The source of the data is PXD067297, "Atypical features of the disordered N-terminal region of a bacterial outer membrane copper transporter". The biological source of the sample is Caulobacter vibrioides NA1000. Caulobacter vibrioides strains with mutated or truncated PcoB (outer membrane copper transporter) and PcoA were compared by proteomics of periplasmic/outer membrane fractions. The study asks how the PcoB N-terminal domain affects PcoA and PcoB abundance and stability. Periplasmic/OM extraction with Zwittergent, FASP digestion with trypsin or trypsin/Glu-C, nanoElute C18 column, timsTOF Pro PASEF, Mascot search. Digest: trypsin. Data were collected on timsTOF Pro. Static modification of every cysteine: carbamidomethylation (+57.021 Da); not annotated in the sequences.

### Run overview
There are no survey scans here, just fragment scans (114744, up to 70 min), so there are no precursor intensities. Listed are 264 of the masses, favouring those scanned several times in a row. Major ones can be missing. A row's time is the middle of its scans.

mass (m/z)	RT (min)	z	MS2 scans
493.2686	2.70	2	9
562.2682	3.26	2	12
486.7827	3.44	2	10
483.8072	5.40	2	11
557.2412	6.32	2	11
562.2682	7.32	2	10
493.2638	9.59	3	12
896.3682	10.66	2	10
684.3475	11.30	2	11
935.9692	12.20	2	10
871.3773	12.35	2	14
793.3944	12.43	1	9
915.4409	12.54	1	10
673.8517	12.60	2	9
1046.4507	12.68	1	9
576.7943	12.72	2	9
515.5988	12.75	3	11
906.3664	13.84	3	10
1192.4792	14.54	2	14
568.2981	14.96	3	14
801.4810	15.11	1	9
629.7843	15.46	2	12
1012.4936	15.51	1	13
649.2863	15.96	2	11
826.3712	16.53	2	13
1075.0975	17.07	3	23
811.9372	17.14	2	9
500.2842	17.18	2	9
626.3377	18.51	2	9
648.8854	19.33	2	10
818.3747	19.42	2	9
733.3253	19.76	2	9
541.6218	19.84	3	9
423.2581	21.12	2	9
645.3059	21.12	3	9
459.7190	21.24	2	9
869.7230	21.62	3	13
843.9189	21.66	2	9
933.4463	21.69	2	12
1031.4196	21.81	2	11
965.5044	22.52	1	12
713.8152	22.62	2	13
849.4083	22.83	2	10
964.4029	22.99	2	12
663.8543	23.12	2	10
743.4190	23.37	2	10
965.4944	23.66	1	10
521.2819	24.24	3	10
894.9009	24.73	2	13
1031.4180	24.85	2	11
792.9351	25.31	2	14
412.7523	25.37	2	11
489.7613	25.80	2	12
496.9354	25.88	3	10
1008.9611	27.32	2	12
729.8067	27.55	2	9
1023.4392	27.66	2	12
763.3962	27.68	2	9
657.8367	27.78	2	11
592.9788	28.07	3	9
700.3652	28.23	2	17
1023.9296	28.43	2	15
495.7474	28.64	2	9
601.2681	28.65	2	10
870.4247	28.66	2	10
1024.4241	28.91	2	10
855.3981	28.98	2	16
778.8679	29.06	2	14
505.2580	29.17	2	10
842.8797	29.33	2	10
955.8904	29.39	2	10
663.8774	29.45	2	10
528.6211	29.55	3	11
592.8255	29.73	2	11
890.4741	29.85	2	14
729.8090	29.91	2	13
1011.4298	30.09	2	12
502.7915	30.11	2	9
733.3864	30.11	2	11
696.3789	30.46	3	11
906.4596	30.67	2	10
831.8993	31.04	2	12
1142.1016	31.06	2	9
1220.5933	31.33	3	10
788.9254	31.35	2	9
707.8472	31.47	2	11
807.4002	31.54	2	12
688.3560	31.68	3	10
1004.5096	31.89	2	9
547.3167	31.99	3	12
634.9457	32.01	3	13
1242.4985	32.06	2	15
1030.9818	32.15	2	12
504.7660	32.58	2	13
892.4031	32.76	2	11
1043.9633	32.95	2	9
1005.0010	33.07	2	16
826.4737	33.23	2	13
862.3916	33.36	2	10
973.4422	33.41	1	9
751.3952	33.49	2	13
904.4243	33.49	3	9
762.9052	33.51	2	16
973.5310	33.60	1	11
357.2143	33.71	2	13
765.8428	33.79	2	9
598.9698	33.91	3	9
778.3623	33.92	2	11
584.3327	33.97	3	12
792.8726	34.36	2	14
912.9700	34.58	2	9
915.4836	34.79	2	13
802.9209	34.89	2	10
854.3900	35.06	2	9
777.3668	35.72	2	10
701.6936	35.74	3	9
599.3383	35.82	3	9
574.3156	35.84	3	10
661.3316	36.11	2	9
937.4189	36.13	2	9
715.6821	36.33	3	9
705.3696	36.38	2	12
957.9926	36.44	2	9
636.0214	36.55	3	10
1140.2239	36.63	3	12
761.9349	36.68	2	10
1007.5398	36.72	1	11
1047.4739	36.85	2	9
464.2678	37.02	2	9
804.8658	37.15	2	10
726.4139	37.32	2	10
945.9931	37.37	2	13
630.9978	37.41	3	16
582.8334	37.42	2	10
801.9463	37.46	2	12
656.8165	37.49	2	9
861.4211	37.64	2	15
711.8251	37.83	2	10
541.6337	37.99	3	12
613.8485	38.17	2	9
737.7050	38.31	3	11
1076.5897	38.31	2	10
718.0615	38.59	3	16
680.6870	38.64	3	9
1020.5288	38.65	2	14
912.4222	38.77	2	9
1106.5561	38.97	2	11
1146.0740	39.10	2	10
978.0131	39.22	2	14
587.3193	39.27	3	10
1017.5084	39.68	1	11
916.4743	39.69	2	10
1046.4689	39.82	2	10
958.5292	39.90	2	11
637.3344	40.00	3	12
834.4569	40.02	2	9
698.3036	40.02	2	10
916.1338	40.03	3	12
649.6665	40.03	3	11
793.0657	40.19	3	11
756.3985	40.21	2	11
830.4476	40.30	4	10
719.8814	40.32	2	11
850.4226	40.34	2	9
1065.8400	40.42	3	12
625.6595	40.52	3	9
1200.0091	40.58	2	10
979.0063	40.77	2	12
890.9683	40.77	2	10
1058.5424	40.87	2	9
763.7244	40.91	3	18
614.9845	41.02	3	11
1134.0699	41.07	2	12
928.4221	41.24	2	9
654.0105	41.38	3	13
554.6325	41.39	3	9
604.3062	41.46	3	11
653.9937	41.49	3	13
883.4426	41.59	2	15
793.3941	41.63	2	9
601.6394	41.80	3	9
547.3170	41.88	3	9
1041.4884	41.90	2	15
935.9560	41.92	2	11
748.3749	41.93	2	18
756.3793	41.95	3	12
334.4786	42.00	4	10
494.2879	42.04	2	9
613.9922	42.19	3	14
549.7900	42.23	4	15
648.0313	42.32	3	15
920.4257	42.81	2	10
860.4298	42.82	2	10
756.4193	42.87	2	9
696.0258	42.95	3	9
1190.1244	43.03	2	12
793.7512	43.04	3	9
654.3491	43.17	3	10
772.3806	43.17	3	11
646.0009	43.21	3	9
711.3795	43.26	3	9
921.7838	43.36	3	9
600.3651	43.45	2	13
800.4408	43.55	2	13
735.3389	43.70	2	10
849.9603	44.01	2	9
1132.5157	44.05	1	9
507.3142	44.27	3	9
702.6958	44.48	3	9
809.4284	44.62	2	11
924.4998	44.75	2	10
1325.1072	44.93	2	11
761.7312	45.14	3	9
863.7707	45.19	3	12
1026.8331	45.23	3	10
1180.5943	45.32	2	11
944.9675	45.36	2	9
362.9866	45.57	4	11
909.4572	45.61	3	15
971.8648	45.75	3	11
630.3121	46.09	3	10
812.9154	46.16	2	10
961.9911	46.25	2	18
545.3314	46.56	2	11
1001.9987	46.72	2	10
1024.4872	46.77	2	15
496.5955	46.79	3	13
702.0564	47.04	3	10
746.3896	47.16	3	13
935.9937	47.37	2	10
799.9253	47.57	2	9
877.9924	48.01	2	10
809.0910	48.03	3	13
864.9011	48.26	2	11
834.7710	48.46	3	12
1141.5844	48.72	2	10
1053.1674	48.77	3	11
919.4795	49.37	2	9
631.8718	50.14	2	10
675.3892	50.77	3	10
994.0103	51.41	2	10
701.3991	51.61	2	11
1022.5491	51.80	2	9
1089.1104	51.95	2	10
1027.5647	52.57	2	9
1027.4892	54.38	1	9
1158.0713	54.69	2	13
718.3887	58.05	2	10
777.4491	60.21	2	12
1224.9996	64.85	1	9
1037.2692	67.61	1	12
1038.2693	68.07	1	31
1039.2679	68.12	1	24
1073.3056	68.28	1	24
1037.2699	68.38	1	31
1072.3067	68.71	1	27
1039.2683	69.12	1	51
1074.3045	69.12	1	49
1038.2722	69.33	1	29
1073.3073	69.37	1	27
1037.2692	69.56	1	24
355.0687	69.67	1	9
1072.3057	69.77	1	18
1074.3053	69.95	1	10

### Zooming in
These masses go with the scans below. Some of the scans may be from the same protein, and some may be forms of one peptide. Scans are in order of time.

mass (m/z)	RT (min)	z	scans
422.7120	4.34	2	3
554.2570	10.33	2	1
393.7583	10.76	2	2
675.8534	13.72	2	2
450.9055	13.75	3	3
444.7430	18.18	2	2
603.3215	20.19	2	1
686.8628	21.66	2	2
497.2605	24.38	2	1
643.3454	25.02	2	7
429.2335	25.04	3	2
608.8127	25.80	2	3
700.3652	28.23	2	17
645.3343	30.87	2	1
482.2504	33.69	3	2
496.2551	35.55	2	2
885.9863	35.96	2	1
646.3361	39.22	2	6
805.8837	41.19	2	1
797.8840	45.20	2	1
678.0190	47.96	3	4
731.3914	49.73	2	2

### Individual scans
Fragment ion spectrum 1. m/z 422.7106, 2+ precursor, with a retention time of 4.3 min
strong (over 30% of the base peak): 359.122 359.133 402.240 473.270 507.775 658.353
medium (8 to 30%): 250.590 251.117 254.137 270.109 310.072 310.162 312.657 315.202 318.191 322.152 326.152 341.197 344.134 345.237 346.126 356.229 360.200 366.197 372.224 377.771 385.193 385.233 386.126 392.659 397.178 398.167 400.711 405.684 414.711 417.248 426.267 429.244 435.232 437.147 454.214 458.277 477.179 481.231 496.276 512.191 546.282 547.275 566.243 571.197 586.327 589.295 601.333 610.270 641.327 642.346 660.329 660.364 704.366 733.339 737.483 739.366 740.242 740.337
Leading candidate: DAGQASAPK 99%
Source protein: Peptidase, M16 family (CCNA_02721, A0A0H3CCX1)
Fragment ions: 658.353 = y7, 473.270 = y5, 402.240 = y4, 601.333 = y6, 641.327 = y7-NH3, 315.202 = y3

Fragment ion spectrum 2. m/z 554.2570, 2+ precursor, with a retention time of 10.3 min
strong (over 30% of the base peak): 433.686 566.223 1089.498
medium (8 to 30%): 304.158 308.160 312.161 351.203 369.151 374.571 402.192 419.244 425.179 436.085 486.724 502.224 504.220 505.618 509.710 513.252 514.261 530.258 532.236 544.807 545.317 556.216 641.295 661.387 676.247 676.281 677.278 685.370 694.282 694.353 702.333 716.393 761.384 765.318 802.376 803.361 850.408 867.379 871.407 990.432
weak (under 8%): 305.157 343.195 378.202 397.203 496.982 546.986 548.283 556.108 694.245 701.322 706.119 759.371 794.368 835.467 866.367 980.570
Leading candidate: QITAQDM(+15.99)ER 99%
Source protein: Peptidase, M16 family (CCNA_02721, A0A0H3CCX1)
Fragment ions: 433.686 = y7++, 566.223 = y4, 694.282 = y5, 765.318 = y6, 304.158 = y2, 502.224 = y4-CH4SO, 397.203 = b4-NH3, 343.195 = b3, 866.367 = y7, 701.322 = y6-CH4SO

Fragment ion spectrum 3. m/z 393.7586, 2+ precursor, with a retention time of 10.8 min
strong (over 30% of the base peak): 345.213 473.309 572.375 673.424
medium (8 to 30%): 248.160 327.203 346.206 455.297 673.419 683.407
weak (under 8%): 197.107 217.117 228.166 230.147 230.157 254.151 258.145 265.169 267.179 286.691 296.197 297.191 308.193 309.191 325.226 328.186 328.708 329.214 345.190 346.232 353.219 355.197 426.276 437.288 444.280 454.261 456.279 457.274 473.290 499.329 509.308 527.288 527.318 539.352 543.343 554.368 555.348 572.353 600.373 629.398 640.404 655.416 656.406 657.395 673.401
Leading candidate: LTVKPTK 99%
Source protein: Peptidase, M16 family (CCNA_02721, A0A0H3CCX1)
Fragment ions: 345.213 = y3, 673.424 = y6, 473.309 = y4, 572.375 = y5, 327.203 = y3-H2O, 455.297 = y4-H2O, 248.160 = y2, 554.368 = y5-H2O, 655.416 = y6-H2O, 640.404 = b6, 539.352 = b5, 230.147 = y2-H2O, 456.279 = y4-NH3, 296.197 = b3-H2O, 555.348 = y5-NH3, 328.186 = y3-NH3, 286.691 = y5++

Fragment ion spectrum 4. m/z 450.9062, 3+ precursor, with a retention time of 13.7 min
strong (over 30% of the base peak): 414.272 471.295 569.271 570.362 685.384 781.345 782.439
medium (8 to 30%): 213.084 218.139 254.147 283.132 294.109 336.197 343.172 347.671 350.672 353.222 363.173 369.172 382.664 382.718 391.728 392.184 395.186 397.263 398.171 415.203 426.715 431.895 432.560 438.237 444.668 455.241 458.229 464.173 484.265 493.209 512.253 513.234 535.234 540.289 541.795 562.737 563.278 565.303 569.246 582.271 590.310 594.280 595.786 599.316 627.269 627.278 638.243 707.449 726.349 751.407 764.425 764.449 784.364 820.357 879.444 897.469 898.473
Leading candidate: GPNGKDPDVGPVAK 99%
Source protein: Peptidase, M16 family (CCNA_02721, A0A0H3CCX1)
Fragment ions: 471.295 = y5, 570.362 = y6, 782.439 = y8, 781.345 = b8, 569.271 = b6, 685.384 = y7, 414.272 = y4, 897.469 = y9, 879.444 = y9-H2O, 382.718 = y8-H2O++, 764.425 = y8-H2O, 391.728 = y8++, 594.280 = b13-NH3++, 382.664 = b8-NH3++, 565.303 = int. PDVGPV, 541.795 = y11++, 590.310 = y12-NH3++, 431.895 = y13+++

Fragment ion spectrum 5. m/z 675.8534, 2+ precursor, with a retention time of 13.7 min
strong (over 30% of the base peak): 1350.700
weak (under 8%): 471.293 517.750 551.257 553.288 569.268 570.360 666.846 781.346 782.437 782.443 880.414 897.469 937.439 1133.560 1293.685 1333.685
The same neutral mass as scan 4, in a different charge state and at about the same time. Shared peaks include scan 4's b6, b8, y5, y6, y8 and y9.
Leading candidate: GPNGKDPDVGPVAK 99%
Source protein: Peptidase, M16 family (CCNA_02721, A0A0H3CCX1)
Fragment ions: 1350.700 = precursor, 569.268 = b6, 570.360 = y6, 782.443 = y8, 666.846 = precursor-H2O++, 781.346 = b8, 897.469 = y9, 880.414 = b9, 517.750 = b11++, 1133.560 = b12, 471.293 = y5, 937.439 = b10, 1293.685 = y13, 551.257 = b6-H2O

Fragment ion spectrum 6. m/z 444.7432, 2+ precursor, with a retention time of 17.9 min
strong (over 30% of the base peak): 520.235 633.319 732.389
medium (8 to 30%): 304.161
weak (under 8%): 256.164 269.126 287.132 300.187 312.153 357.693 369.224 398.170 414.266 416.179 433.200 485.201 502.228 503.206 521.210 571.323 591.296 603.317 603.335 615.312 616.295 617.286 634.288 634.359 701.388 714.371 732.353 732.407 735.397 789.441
Leading candidate: GVVLSEER 99%
Source protein: Peptidase, M16 family (CCNA_02721, A0A0H3CCX1)
Fragment ions: 633.319 = y5, 520.235 = y4, 732.389 = y6, 304.161 = y2, 503.206 = y4-NH3, 433.200 = y3, 256.164 = b3, 714.371 = b7, 615.312 = y5-H2O, 416.179 = y3-NH3, 616.295 = y5-NH3, 502.228 = y4-H2O, 357.693 = y6-H2O++, 287.132 = y2-NH3

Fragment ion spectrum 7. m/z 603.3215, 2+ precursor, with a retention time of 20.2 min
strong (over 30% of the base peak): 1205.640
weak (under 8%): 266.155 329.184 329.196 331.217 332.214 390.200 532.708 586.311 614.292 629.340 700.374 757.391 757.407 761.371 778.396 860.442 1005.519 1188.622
Leading candidate: VTTFGATAQPGR 90%
Source protein: Peptidase, M16 family (CCNA_02721, A0A0H3CCX1)
Fragment ions: 1205.640 = precursor, 757.391 = y8, 629.340 = y6, 329.196 = y3, 1005.519 = y10, 700.374 = y7

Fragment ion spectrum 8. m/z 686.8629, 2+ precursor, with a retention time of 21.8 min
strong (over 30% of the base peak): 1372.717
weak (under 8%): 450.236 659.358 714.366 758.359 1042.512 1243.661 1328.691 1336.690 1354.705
Leading candidate: EALTALDAEQRR 90%
Source protein: Peptidase, M16 family (CCNA_02721, A0A0H3CCX1)
Fragment ions: 1372.717 = precursor, 659.358 = y5, 1243.661 = y11, 714.366 = b7, 1042.512 = b10

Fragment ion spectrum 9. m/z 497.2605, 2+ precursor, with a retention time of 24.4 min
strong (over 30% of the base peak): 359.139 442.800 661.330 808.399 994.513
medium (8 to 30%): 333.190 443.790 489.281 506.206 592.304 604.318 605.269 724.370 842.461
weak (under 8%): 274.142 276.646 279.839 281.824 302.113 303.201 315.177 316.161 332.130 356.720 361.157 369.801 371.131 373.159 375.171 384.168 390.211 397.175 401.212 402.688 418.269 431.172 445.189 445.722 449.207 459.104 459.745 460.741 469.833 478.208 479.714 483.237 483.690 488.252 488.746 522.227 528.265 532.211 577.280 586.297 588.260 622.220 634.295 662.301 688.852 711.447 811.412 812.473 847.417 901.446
Leading candidate: GKFGDWVGK 99%
Source protein: Peptidase, M16 family (CCNA_02721, A0A0H3CCX1)
Fragment ions: 808.399 = y7, 661.330 = y6, 489.281 = y4, 333.190 = b3, 506.206 = int. FGDW, 604.318 = y5, 390.211 = b4, 315.177 = b3-H2O, 847.417 = b8, 316.161 = b3-NH3, 459.745 = y8-H2O++, 488.746 = precursor-NH3++, 303.201 = y3, 488.252 = precursor-H2O++, 586.297 = y5-H2O

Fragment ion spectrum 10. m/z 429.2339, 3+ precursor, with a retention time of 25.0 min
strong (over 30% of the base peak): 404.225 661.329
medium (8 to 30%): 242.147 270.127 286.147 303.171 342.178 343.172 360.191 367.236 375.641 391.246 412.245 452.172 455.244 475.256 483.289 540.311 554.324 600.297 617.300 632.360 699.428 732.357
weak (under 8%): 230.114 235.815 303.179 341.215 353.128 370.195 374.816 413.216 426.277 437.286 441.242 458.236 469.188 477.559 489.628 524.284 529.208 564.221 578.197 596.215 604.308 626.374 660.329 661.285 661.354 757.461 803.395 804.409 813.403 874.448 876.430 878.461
Leading candidate: AGLVAAAAGEATQR 99%
Source protein: Peptidase, M16 family (CCNA_02721, A0A0H3CCX1)
Fragment ions: 661.329 = y6, 404.225 = y3, 732.357 = y7, 242.147 = b3, 475.256 = y4, 412.245 = b5, 483.289 = b6, 286.147 = y2-NH3, 554.324 = b7, 303.179 = y2, 803.395 = y8, 874.448 = y9, 604.308 = y5, 230.114 = int. TQ, 458.236 = y4-NH3, 341.215 = b4

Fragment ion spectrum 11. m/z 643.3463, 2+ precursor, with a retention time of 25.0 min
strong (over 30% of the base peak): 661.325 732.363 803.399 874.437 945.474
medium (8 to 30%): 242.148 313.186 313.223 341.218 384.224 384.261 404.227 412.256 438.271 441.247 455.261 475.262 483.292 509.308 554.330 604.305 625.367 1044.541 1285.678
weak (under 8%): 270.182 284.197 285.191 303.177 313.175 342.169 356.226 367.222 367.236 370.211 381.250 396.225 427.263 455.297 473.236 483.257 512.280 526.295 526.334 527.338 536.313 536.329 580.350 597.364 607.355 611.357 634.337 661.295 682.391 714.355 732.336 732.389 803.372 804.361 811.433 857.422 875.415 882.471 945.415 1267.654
Same neutral mass as scan 10, at another charge and at about the same time. Recurring here: that scan's y2, y3, y4, y5, y6, y7, y8 and y9.
Leading candidate: AGLVAAAAGEATQR 99%
Source protein: Peptidase, M16 family (CCNA_02721, A0A0H3CCX1)
Fragment ions: 661.325 = y6, 803.399 = y8, 732.363 = y7, 945.474 = y10, 874.437 = y9, 483.292 = b6, 412.256 = b5, 341.218 = b4, 554.330 = b7, 242.148 = b3, 1044.541 = y11, 313.186 = int. VAAA, 604.305 = y5, 475.262 = y4, 384.261 = a5, 625.367 = b8, 313.223 = a4, 404.227 = y3, 1285.678 = precursor, 455.297 = a6, 634.337 = precursor-H2O++, 882.471 = b11, 536.313 = b7-H2O, 682.391 = b9, 607.355 = b8-H2O, 526.334 = a7, 714.355 = y7-H2O, 270.182 = int. GLV, 303.177 = y2, 284.197 = int. LVA, 811.433 = b10, 473.236 = y10++

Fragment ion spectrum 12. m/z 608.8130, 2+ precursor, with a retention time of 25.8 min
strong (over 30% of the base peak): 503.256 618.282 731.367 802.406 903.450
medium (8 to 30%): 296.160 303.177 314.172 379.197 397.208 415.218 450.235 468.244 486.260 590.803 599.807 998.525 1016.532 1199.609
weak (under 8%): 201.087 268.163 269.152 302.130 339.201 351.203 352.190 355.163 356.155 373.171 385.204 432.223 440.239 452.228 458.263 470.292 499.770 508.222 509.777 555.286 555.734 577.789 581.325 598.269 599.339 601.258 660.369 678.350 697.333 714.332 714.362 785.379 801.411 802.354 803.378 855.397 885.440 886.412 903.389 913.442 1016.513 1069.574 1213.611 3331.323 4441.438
Leading candidate: EALTALDAEQR 99%
Source protein: Peptidase, M16 family (CCNA_02721, A0A0H3CCX1)
Fragment ions: 903.450 = y8, 802.406 = y7, 731.367 = y6, 618.282 = y5, 503.256 = y4, 1016.532 = y9, 397.208 = b4-H2O, 468.244 = b5-H2O, 998.525 = y9-H2O, 486.260 = b5, 599.807 = precursor-H2O++, 314.172 = b3, 303.177 = y2, 296.160 = b3-H2O, 415.218 = b4, 432.223 = y3, 885.440 = y8-H2O, 601.258 = y5-NH3, 581.325 = b6-H2O, 1069.574 = y10-H2O, 499.770 = y9-H2O++, 714.362 = b7, 599.339 = b6, 452.228 = y8++, 714.332 = y6-NH3, 785.379 = y7-NH3, 201.087 = b2, 458.263 = a5, 886.412 = y8-NH3

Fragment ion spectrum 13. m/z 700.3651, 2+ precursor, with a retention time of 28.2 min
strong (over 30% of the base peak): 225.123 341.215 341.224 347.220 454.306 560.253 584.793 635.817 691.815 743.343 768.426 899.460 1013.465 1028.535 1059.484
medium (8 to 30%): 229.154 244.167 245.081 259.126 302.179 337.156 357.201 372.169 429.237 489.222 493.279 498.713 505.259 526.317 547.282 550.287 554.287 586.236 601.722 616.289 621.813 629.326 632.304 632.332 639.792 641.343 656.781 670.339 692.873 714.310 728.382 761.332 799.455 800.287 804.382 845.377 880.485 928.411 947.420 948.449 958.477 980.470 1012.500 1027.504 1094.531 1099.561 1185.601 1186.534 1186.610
Leading candidate: TLSAQMEGQLPPK 99%
Source protein: Peptidase, M16 family (CCNA_02721, A0A0H3CCX1)
Fragment ions: 341.215 = y3, 899.460 = y8, 584.793 = y11-NH3++, 454.306 = y4, 743.343 = b7-H2O, 768.426 = y7, 1186.610 = y11 isotope, 1027.504 = y9, 1185.601 = y11, 928.411 = b9-H2O, 632.304 = b6, 505.259 = y9-H2O++, 244.167 = y2

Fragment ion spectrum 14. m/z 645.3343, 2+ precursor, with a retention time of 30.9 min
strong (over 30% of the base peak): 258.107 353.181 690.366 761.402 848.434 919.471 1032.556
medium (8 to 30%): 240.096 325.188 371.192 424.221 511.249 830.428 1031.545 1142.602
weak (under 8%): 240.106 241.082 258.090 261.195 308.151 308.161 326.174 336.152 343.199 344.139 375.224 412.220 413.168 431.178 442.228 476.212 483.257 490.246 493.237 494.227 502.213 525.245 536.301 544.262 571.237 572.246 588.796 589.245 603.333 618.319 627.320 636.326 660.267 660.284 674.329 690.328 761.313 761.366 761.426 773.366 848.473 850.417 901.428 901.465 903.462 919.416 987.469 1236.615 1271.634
Leading candidate: EQIASASLDDLK 99%
Source protein: Peptidase, M16 family (CCNA_02721, A0A0H3CCX1)
Fragment ions: 848.434 = y8, 919.471 = y9, 1032.556 = y10, 761.402 = y7, 690.366 = y6, 258.107 = b2, 353.181 = b3-H2O, 240.096 = b2-H2O, 424.221 = b4-H2O, 371.192 = b3, 830.428 = y8-H2O, 511.249 = b5-H2O, 1142.602 = y11-H2O, 603.333 = y5, 490.246 = y4, 442.228 = b4, 375.224 = y3, 901.465 = y9-H2O, 636.326 = precursor-H2O++, 431.178 = int. SLDD, 241.082 = b2-NH3, 343.199 = a3

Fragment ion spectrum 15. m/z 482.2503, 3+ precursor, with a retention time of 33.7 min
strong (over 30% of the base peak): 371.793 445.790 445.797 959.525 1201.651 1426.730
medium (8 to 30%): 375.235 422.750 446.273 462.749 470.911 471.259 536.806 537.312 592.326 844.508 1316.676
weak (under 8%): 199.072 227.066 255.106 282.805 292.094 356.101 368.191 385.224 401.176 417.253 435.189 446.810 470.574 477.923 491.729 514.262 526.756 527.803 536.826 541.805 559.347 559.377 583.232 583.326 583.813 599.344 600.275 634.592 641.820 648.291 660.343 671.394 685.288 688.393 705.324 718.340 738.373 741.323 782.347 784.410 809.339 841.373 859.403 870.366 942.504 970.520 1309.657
Leading candidate: QDELDREIASLR 99%
Source protein: Peptidase, M16 family (CCNA_02721, A0A0H3CCX1)
Fragment ions: 959.525 = y8, 1201.651 = y10, 446.273 = y4, 1316.676 = y11, 375.235 = y3, 537.312 = y9++ isotope, 536.806 = y9++, 471.259 = y8-H2O++, 422.750 = y7++, 844.508 = y7, 592.326 = y10-H2O++, 688.393 = y6, 514.262 = int. ELDR, 559.347 = y5, 526.756 = b9-H2O++, 583.232 = b5-H2O, 942.504 = y8-NH3, 401.176 = int. DRE, 527.803 = y9-H2O++, 227.066 = b2-NH3, 491.729 = b8-NH3++, 435.189 = b7-NH3++

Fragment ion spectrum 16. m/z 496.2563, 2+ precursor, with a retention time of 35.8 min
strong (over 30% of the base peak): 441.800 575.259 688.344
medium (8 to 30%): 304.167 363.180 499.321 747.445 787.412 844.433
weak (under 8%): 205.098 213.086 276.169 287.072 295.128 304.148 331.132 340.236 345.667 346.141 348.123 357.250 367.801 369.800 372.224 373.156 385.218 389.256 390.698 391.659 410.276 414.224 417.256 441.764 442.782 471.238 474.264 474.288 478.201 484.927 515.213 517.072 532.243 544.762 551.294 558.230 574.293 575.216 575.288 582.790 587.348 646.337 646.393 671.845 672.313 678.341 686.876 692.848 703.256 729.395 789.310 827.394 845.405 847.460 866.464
Leading candidate: FGVLPN(+0.98)GMR 99%
Source protein: Peptidase, M16 family (CCNA_02721, A0A0H3CCX1)
Fragment ions: 575.259 = y5, 688.344 = y6, 363.180 = y3, 304.167 = b3, 844.433 = y8, 787.412 = y7, 558.230 = y5-NH3, 205.098 = b2, 276.169 = a3, 213.086 = int. PN(+0.98)

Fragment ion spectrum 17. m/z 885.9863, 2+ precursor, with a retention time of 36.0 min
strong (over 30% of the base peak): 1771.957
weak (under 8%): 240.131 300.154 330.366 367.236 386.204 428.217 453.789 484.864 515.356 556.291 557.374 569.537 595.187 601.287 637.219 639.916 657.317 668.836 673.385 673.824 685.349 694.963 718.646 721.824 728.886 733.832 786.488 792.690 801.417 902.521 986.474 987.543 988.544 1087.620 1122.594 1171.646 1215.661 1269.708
Leading candidate: VAEQKEVSDLDAVLVR 90%
Source protein: Peptidase, M16 family (CCNA_02721, A0A0H3CCX1)
Fragment ions: 1215.661 = y11, 300.154 = b3, 987.543 = y9, 557.374 = y5, 986.474 = b9, 685.349 = b6

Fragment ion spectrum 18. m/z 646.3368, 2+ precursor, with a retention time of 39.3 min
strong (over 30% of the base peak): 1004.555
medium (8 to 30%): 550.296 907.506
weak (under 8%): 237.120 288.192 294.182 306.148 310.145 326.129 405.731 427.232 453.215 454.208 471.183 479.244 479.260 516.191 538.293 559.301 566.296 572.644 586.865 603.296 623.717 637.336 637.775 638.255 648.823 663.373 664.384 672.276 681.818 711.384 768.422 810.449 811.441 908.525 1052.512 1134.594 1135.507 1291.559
Leading candidate: SAEPPFIAGGAFK 99%
Source protein: Peptidase, M16 family (CCNA_02721, A0A0H3CCX1)
Fragment ions: 1004.555 = y10, 907.506 = y9, 550.296 = y6, 479.260 = y5, 663.373 = y7, 637.336 = precursor-H2O++, 810.449 = y8, 405.731 = y8++, 294.182 = y2

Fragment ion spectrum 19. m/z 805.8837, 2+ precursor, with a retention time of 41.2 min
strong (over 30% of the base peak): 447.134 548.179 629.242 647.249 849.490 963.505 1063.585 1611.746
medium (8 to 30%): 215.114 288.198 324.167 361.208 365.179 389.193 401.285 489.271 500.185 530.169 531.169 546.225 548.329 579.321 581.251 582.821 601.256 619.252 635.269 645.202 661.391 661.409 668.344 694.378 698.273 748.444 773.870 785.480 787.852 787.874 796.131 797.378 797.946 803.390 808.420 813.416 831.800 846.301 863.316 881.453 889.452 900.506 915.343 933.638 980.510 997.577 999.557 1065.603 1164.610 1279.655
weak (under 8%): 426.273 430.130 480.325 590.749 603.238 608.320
Leading candidate: TDDDTVDTSLM(+15.99)LLR 99%
Source protein: Peptidase, M16 family (CCNA_02721, A0A0H3CCX1)
Fragment ions: 1063.585 = y9, 647.249 = b6, 447.134 = b4, 629.242 = b6-H2O, 548.179 = b5, 849.490 = y7, 1164.610 = y10, 748.444 = y6, 288.198 = y2, 582.821 = y10++, 619.252 = a6, 661.409 = y5, 530.169 = b5-H2O, 1279.655 = y11, 548.329 = y4, 785.480 = y7-CH4SO, 863.316 = b8, 797.378 = precursor-NH3++, 401.285 = y3

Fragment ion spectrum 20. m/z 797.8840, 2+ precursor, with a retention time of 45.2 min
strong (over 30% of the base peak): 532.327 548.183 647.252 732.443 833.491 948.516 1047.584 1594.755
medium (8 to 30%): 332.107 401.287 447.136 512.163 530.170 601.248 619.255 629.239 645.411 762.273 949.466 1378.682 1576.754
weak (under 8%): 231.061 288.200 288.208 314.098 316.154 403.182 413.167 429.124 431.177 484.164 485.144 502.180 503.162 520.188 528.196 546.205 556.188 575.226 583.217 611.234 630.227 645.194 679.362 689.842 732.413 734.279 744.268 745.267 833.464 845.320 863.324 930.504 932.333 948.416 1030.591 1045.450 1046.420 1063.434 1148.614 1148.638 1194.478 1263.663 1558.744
Relative to scan 19, the neutral mass is about 16.00 Da lighter. Shared peaks include scan 19's b4, b5, b6, b8, y2 and y3. Moved by the same mass: that scan's y4 to 532.327, y5 to 645.411, y6 to 732.443, y7 to 833.491, y9 to 1047.584.
Leading candidate: TDDDTVDTSLMLLR 99%
Source protein: Peptidase, M16 family (CCNA_02721, A0A0H3CCX1)
Fragment ions: 948.516 = y8, 1594.755 = precursor, 1047.584 = y9, 548.183 = b5, 732.443 = y6, 647.252 = b6, 833.491 = y7, 532.327 = y4, 629.239 = b6-H2O, 530.170 = b5-H2O, 645.411 = y5, 401.287 = y3, 447.136 = b4, 762.273 = b7, 332.107 = b3, 619.255 = a6, 1378.682 = y12, 314.098 = b3-H2O, 1063.434 = b10, 1148.638 = y10, 863.324 = b8, 429.124 = b4-H2O, 431.177 = int. DDTV, 520.188 = a5, 1194.478 = b11, 930.504 = y8-H2O, 288.200 = y2, 689.842 = y12++, 231.061 = int. DD, 1263.663 = y11, 744.268 = b7-H2O, 845.320 = b8-H2O, 403.182 = int. VDTS, 734.279 = a7

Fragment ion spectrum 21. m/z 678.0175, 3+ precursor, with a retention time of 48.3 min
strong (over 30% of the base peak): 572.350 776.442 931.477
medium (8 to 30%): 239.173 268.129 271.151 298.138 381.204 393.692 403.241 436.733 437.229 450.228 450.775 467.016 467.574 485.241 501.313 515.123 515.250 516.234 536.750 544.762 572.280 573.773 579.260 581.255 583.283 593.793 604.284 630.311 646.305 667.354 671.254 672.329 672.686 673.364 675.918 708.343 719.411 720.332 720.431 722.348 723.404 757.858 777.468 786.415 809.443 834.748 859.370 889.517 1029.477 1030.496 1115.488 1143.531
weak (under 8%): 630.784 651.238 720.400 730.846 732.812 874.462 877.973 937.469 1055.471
Leading candidate: AVDERDTLENLGFAVLNR 90%
Source protein: Peptidase, M16 family (CCNA_02721, A0A0H3CCX1)
Fragment ions: 776.442 = y7, 572.350 = y5, 931.477 = y16++, 501.313 = y4, 1143.531 = b10, 889.517 = y8, 719.411 = y6, 515.250 = b9++, 271.151 = y2-H2O, 1029.477 = b9, 757.858 = b14-NH3++, 722.348 = b13-NH3++, 809.443 = y14++, 268.129 = b3-H2O, 730.846 = b13++

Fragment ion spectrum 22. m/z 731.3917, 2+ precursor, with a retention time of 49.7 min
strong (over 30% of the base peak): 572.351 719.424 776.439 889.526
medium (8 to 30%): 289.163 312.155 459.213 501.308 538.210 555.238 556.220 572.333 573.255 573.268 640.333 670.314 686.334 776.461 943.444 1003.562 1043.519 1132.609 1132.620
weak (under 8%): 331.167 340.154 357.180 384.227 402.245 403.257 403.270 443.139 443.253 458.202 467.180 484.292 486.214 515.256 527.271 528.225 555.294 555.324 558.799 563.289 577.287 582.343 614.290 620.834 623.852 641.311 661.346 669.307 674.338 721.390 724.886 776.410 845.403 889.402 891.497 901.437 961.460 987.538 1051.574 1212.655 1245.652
Relative to scan 21, this peptide measures about 570.26 Da lighter. The peaks in common include that scan's y4, y5, y6, y7 and y8. Shifted by that mass: scan 21's b9 to 459.213 (b4 here).
Leading candidate: DTLENLGFAVLNR 99%
Source protein: Peptidase, M16 family (CCNA_02721, A0A0H3CCX1)
Fragment ions: 776.439 = y7, 572.351 = y5, 889.526 = y8, 719.424 = y6, 501.308 = y4, 1132.609 = y10, 573.255 = b5, 1003.562 = y9, 686.334 = b6, 943.444 = b9-H2O, 459.213 = b4, 289.163 = y2, 556.220 = b5-NH3, 555.238 = b5-H2O, 312.155 = b3-H2O, 402.245 = y3, 484.292 = y4-NH3, 555.324 = y5-NH3, 669.307 = b6-NH3, 961.460 = b9

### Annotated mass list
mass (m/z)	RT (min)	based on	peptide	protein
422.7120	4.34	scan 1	DAGQASAPK	Peptidase, M16 family (A0A0H3CCX1)
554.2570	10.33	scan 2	QITAQDM(+15.99)ER	Peptidase, M16 family (A0A0H3CCX1)
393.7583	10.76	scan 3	LTVKPTK	Peptidase, M16 family (A0A0H3CCX1)
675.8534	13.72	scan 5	GPNGKDPDVGPVAK	Peptidase, M16 family (A0A0H3CCX1)
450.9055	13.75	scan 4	GPNGKDPDVGPVAK	Peptidase, M16 family (A0A0H3CCX1)
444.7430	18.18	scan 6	GVVLSEER	Peptidase, M16 family (A0A0H3CCX1)
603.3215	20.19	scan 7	VTTFGATAQPGR	Peptidase, M16 family (A0A0H3CCX1)
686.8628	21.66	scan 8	EALTALDAEQRR	Peptidase, M16 family (A0A0H3CCX1)
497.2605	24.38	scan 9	GKFGDWVGK	Peptidase, M16 family (A0A0H3CCX1)
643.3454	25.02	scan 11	AGLVAAAAGEATQR	Peptidase, M16 family (A0A0H3CCX1)
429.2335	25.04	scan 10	AGLVAAAAGEATQR	Peptidase, M16 family (A0A0H3CCX1)
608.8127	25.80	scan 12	EALTALDAEQR	Peptidase, M16 family (A0A0H3CCX1)
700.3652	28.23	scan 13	TLSAQMEGQLPPK	Peptidase, M16 family (A0A0H3CCX1)
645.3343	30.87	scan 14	EQIASASLDDLK	Peptidase, M16 family (A0A0H3CCX1)
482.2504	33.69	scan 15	QDELDREIASLR	Peptidase, M16 family (A0A0H3CCX1)
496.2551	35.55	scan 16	FGVLPN(+0.98)GMR	Peptidase, M16 family (A0A0H3CCX1)
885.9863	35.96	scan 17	VAEQKEVSDLDAVLVR	Peptidase, M16 family (A0A0H3CCX1)
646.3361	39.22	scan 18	SAEPPFIAGGAFK	Peptidase, M16 family (A0A0H3CCX1)
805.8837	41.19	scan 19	TDDDTVDTSLM(+15.99)LLR	Peptidase, M16 family (A0A0H3CCX1)
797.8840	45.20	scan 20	TDDDTVDTSLMLLR	Peptidase, M16 family (A0A0H3CCX1)
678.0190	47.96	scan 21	AVDERDTLENLGFAVLNR	Peptidase, M16 family (A0A0H3CCX1)
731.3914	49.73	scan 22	DTLENLGFAVLNR	Peptidase, M16 family (A0A0H3CCX1)

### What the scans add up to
- Scans 1, 2, 3, 4, 5, 6, 7, 8, 9, 10, 11, 12, 13, 14, 15, 16, 17, 18, 19, 20, 21 and 22: 19 peptides of Peptidase, M16 family (CCNA_02721, A0A0H3CCX1). These scans cover residues 34-42, 77-85, 171-184, 202-209, 222-234, 284-306, 339-356, 364-376, 385-396, 399-410, 418-443, 547-562, 569-575, 615-623 and 716-727 of its 976 residues.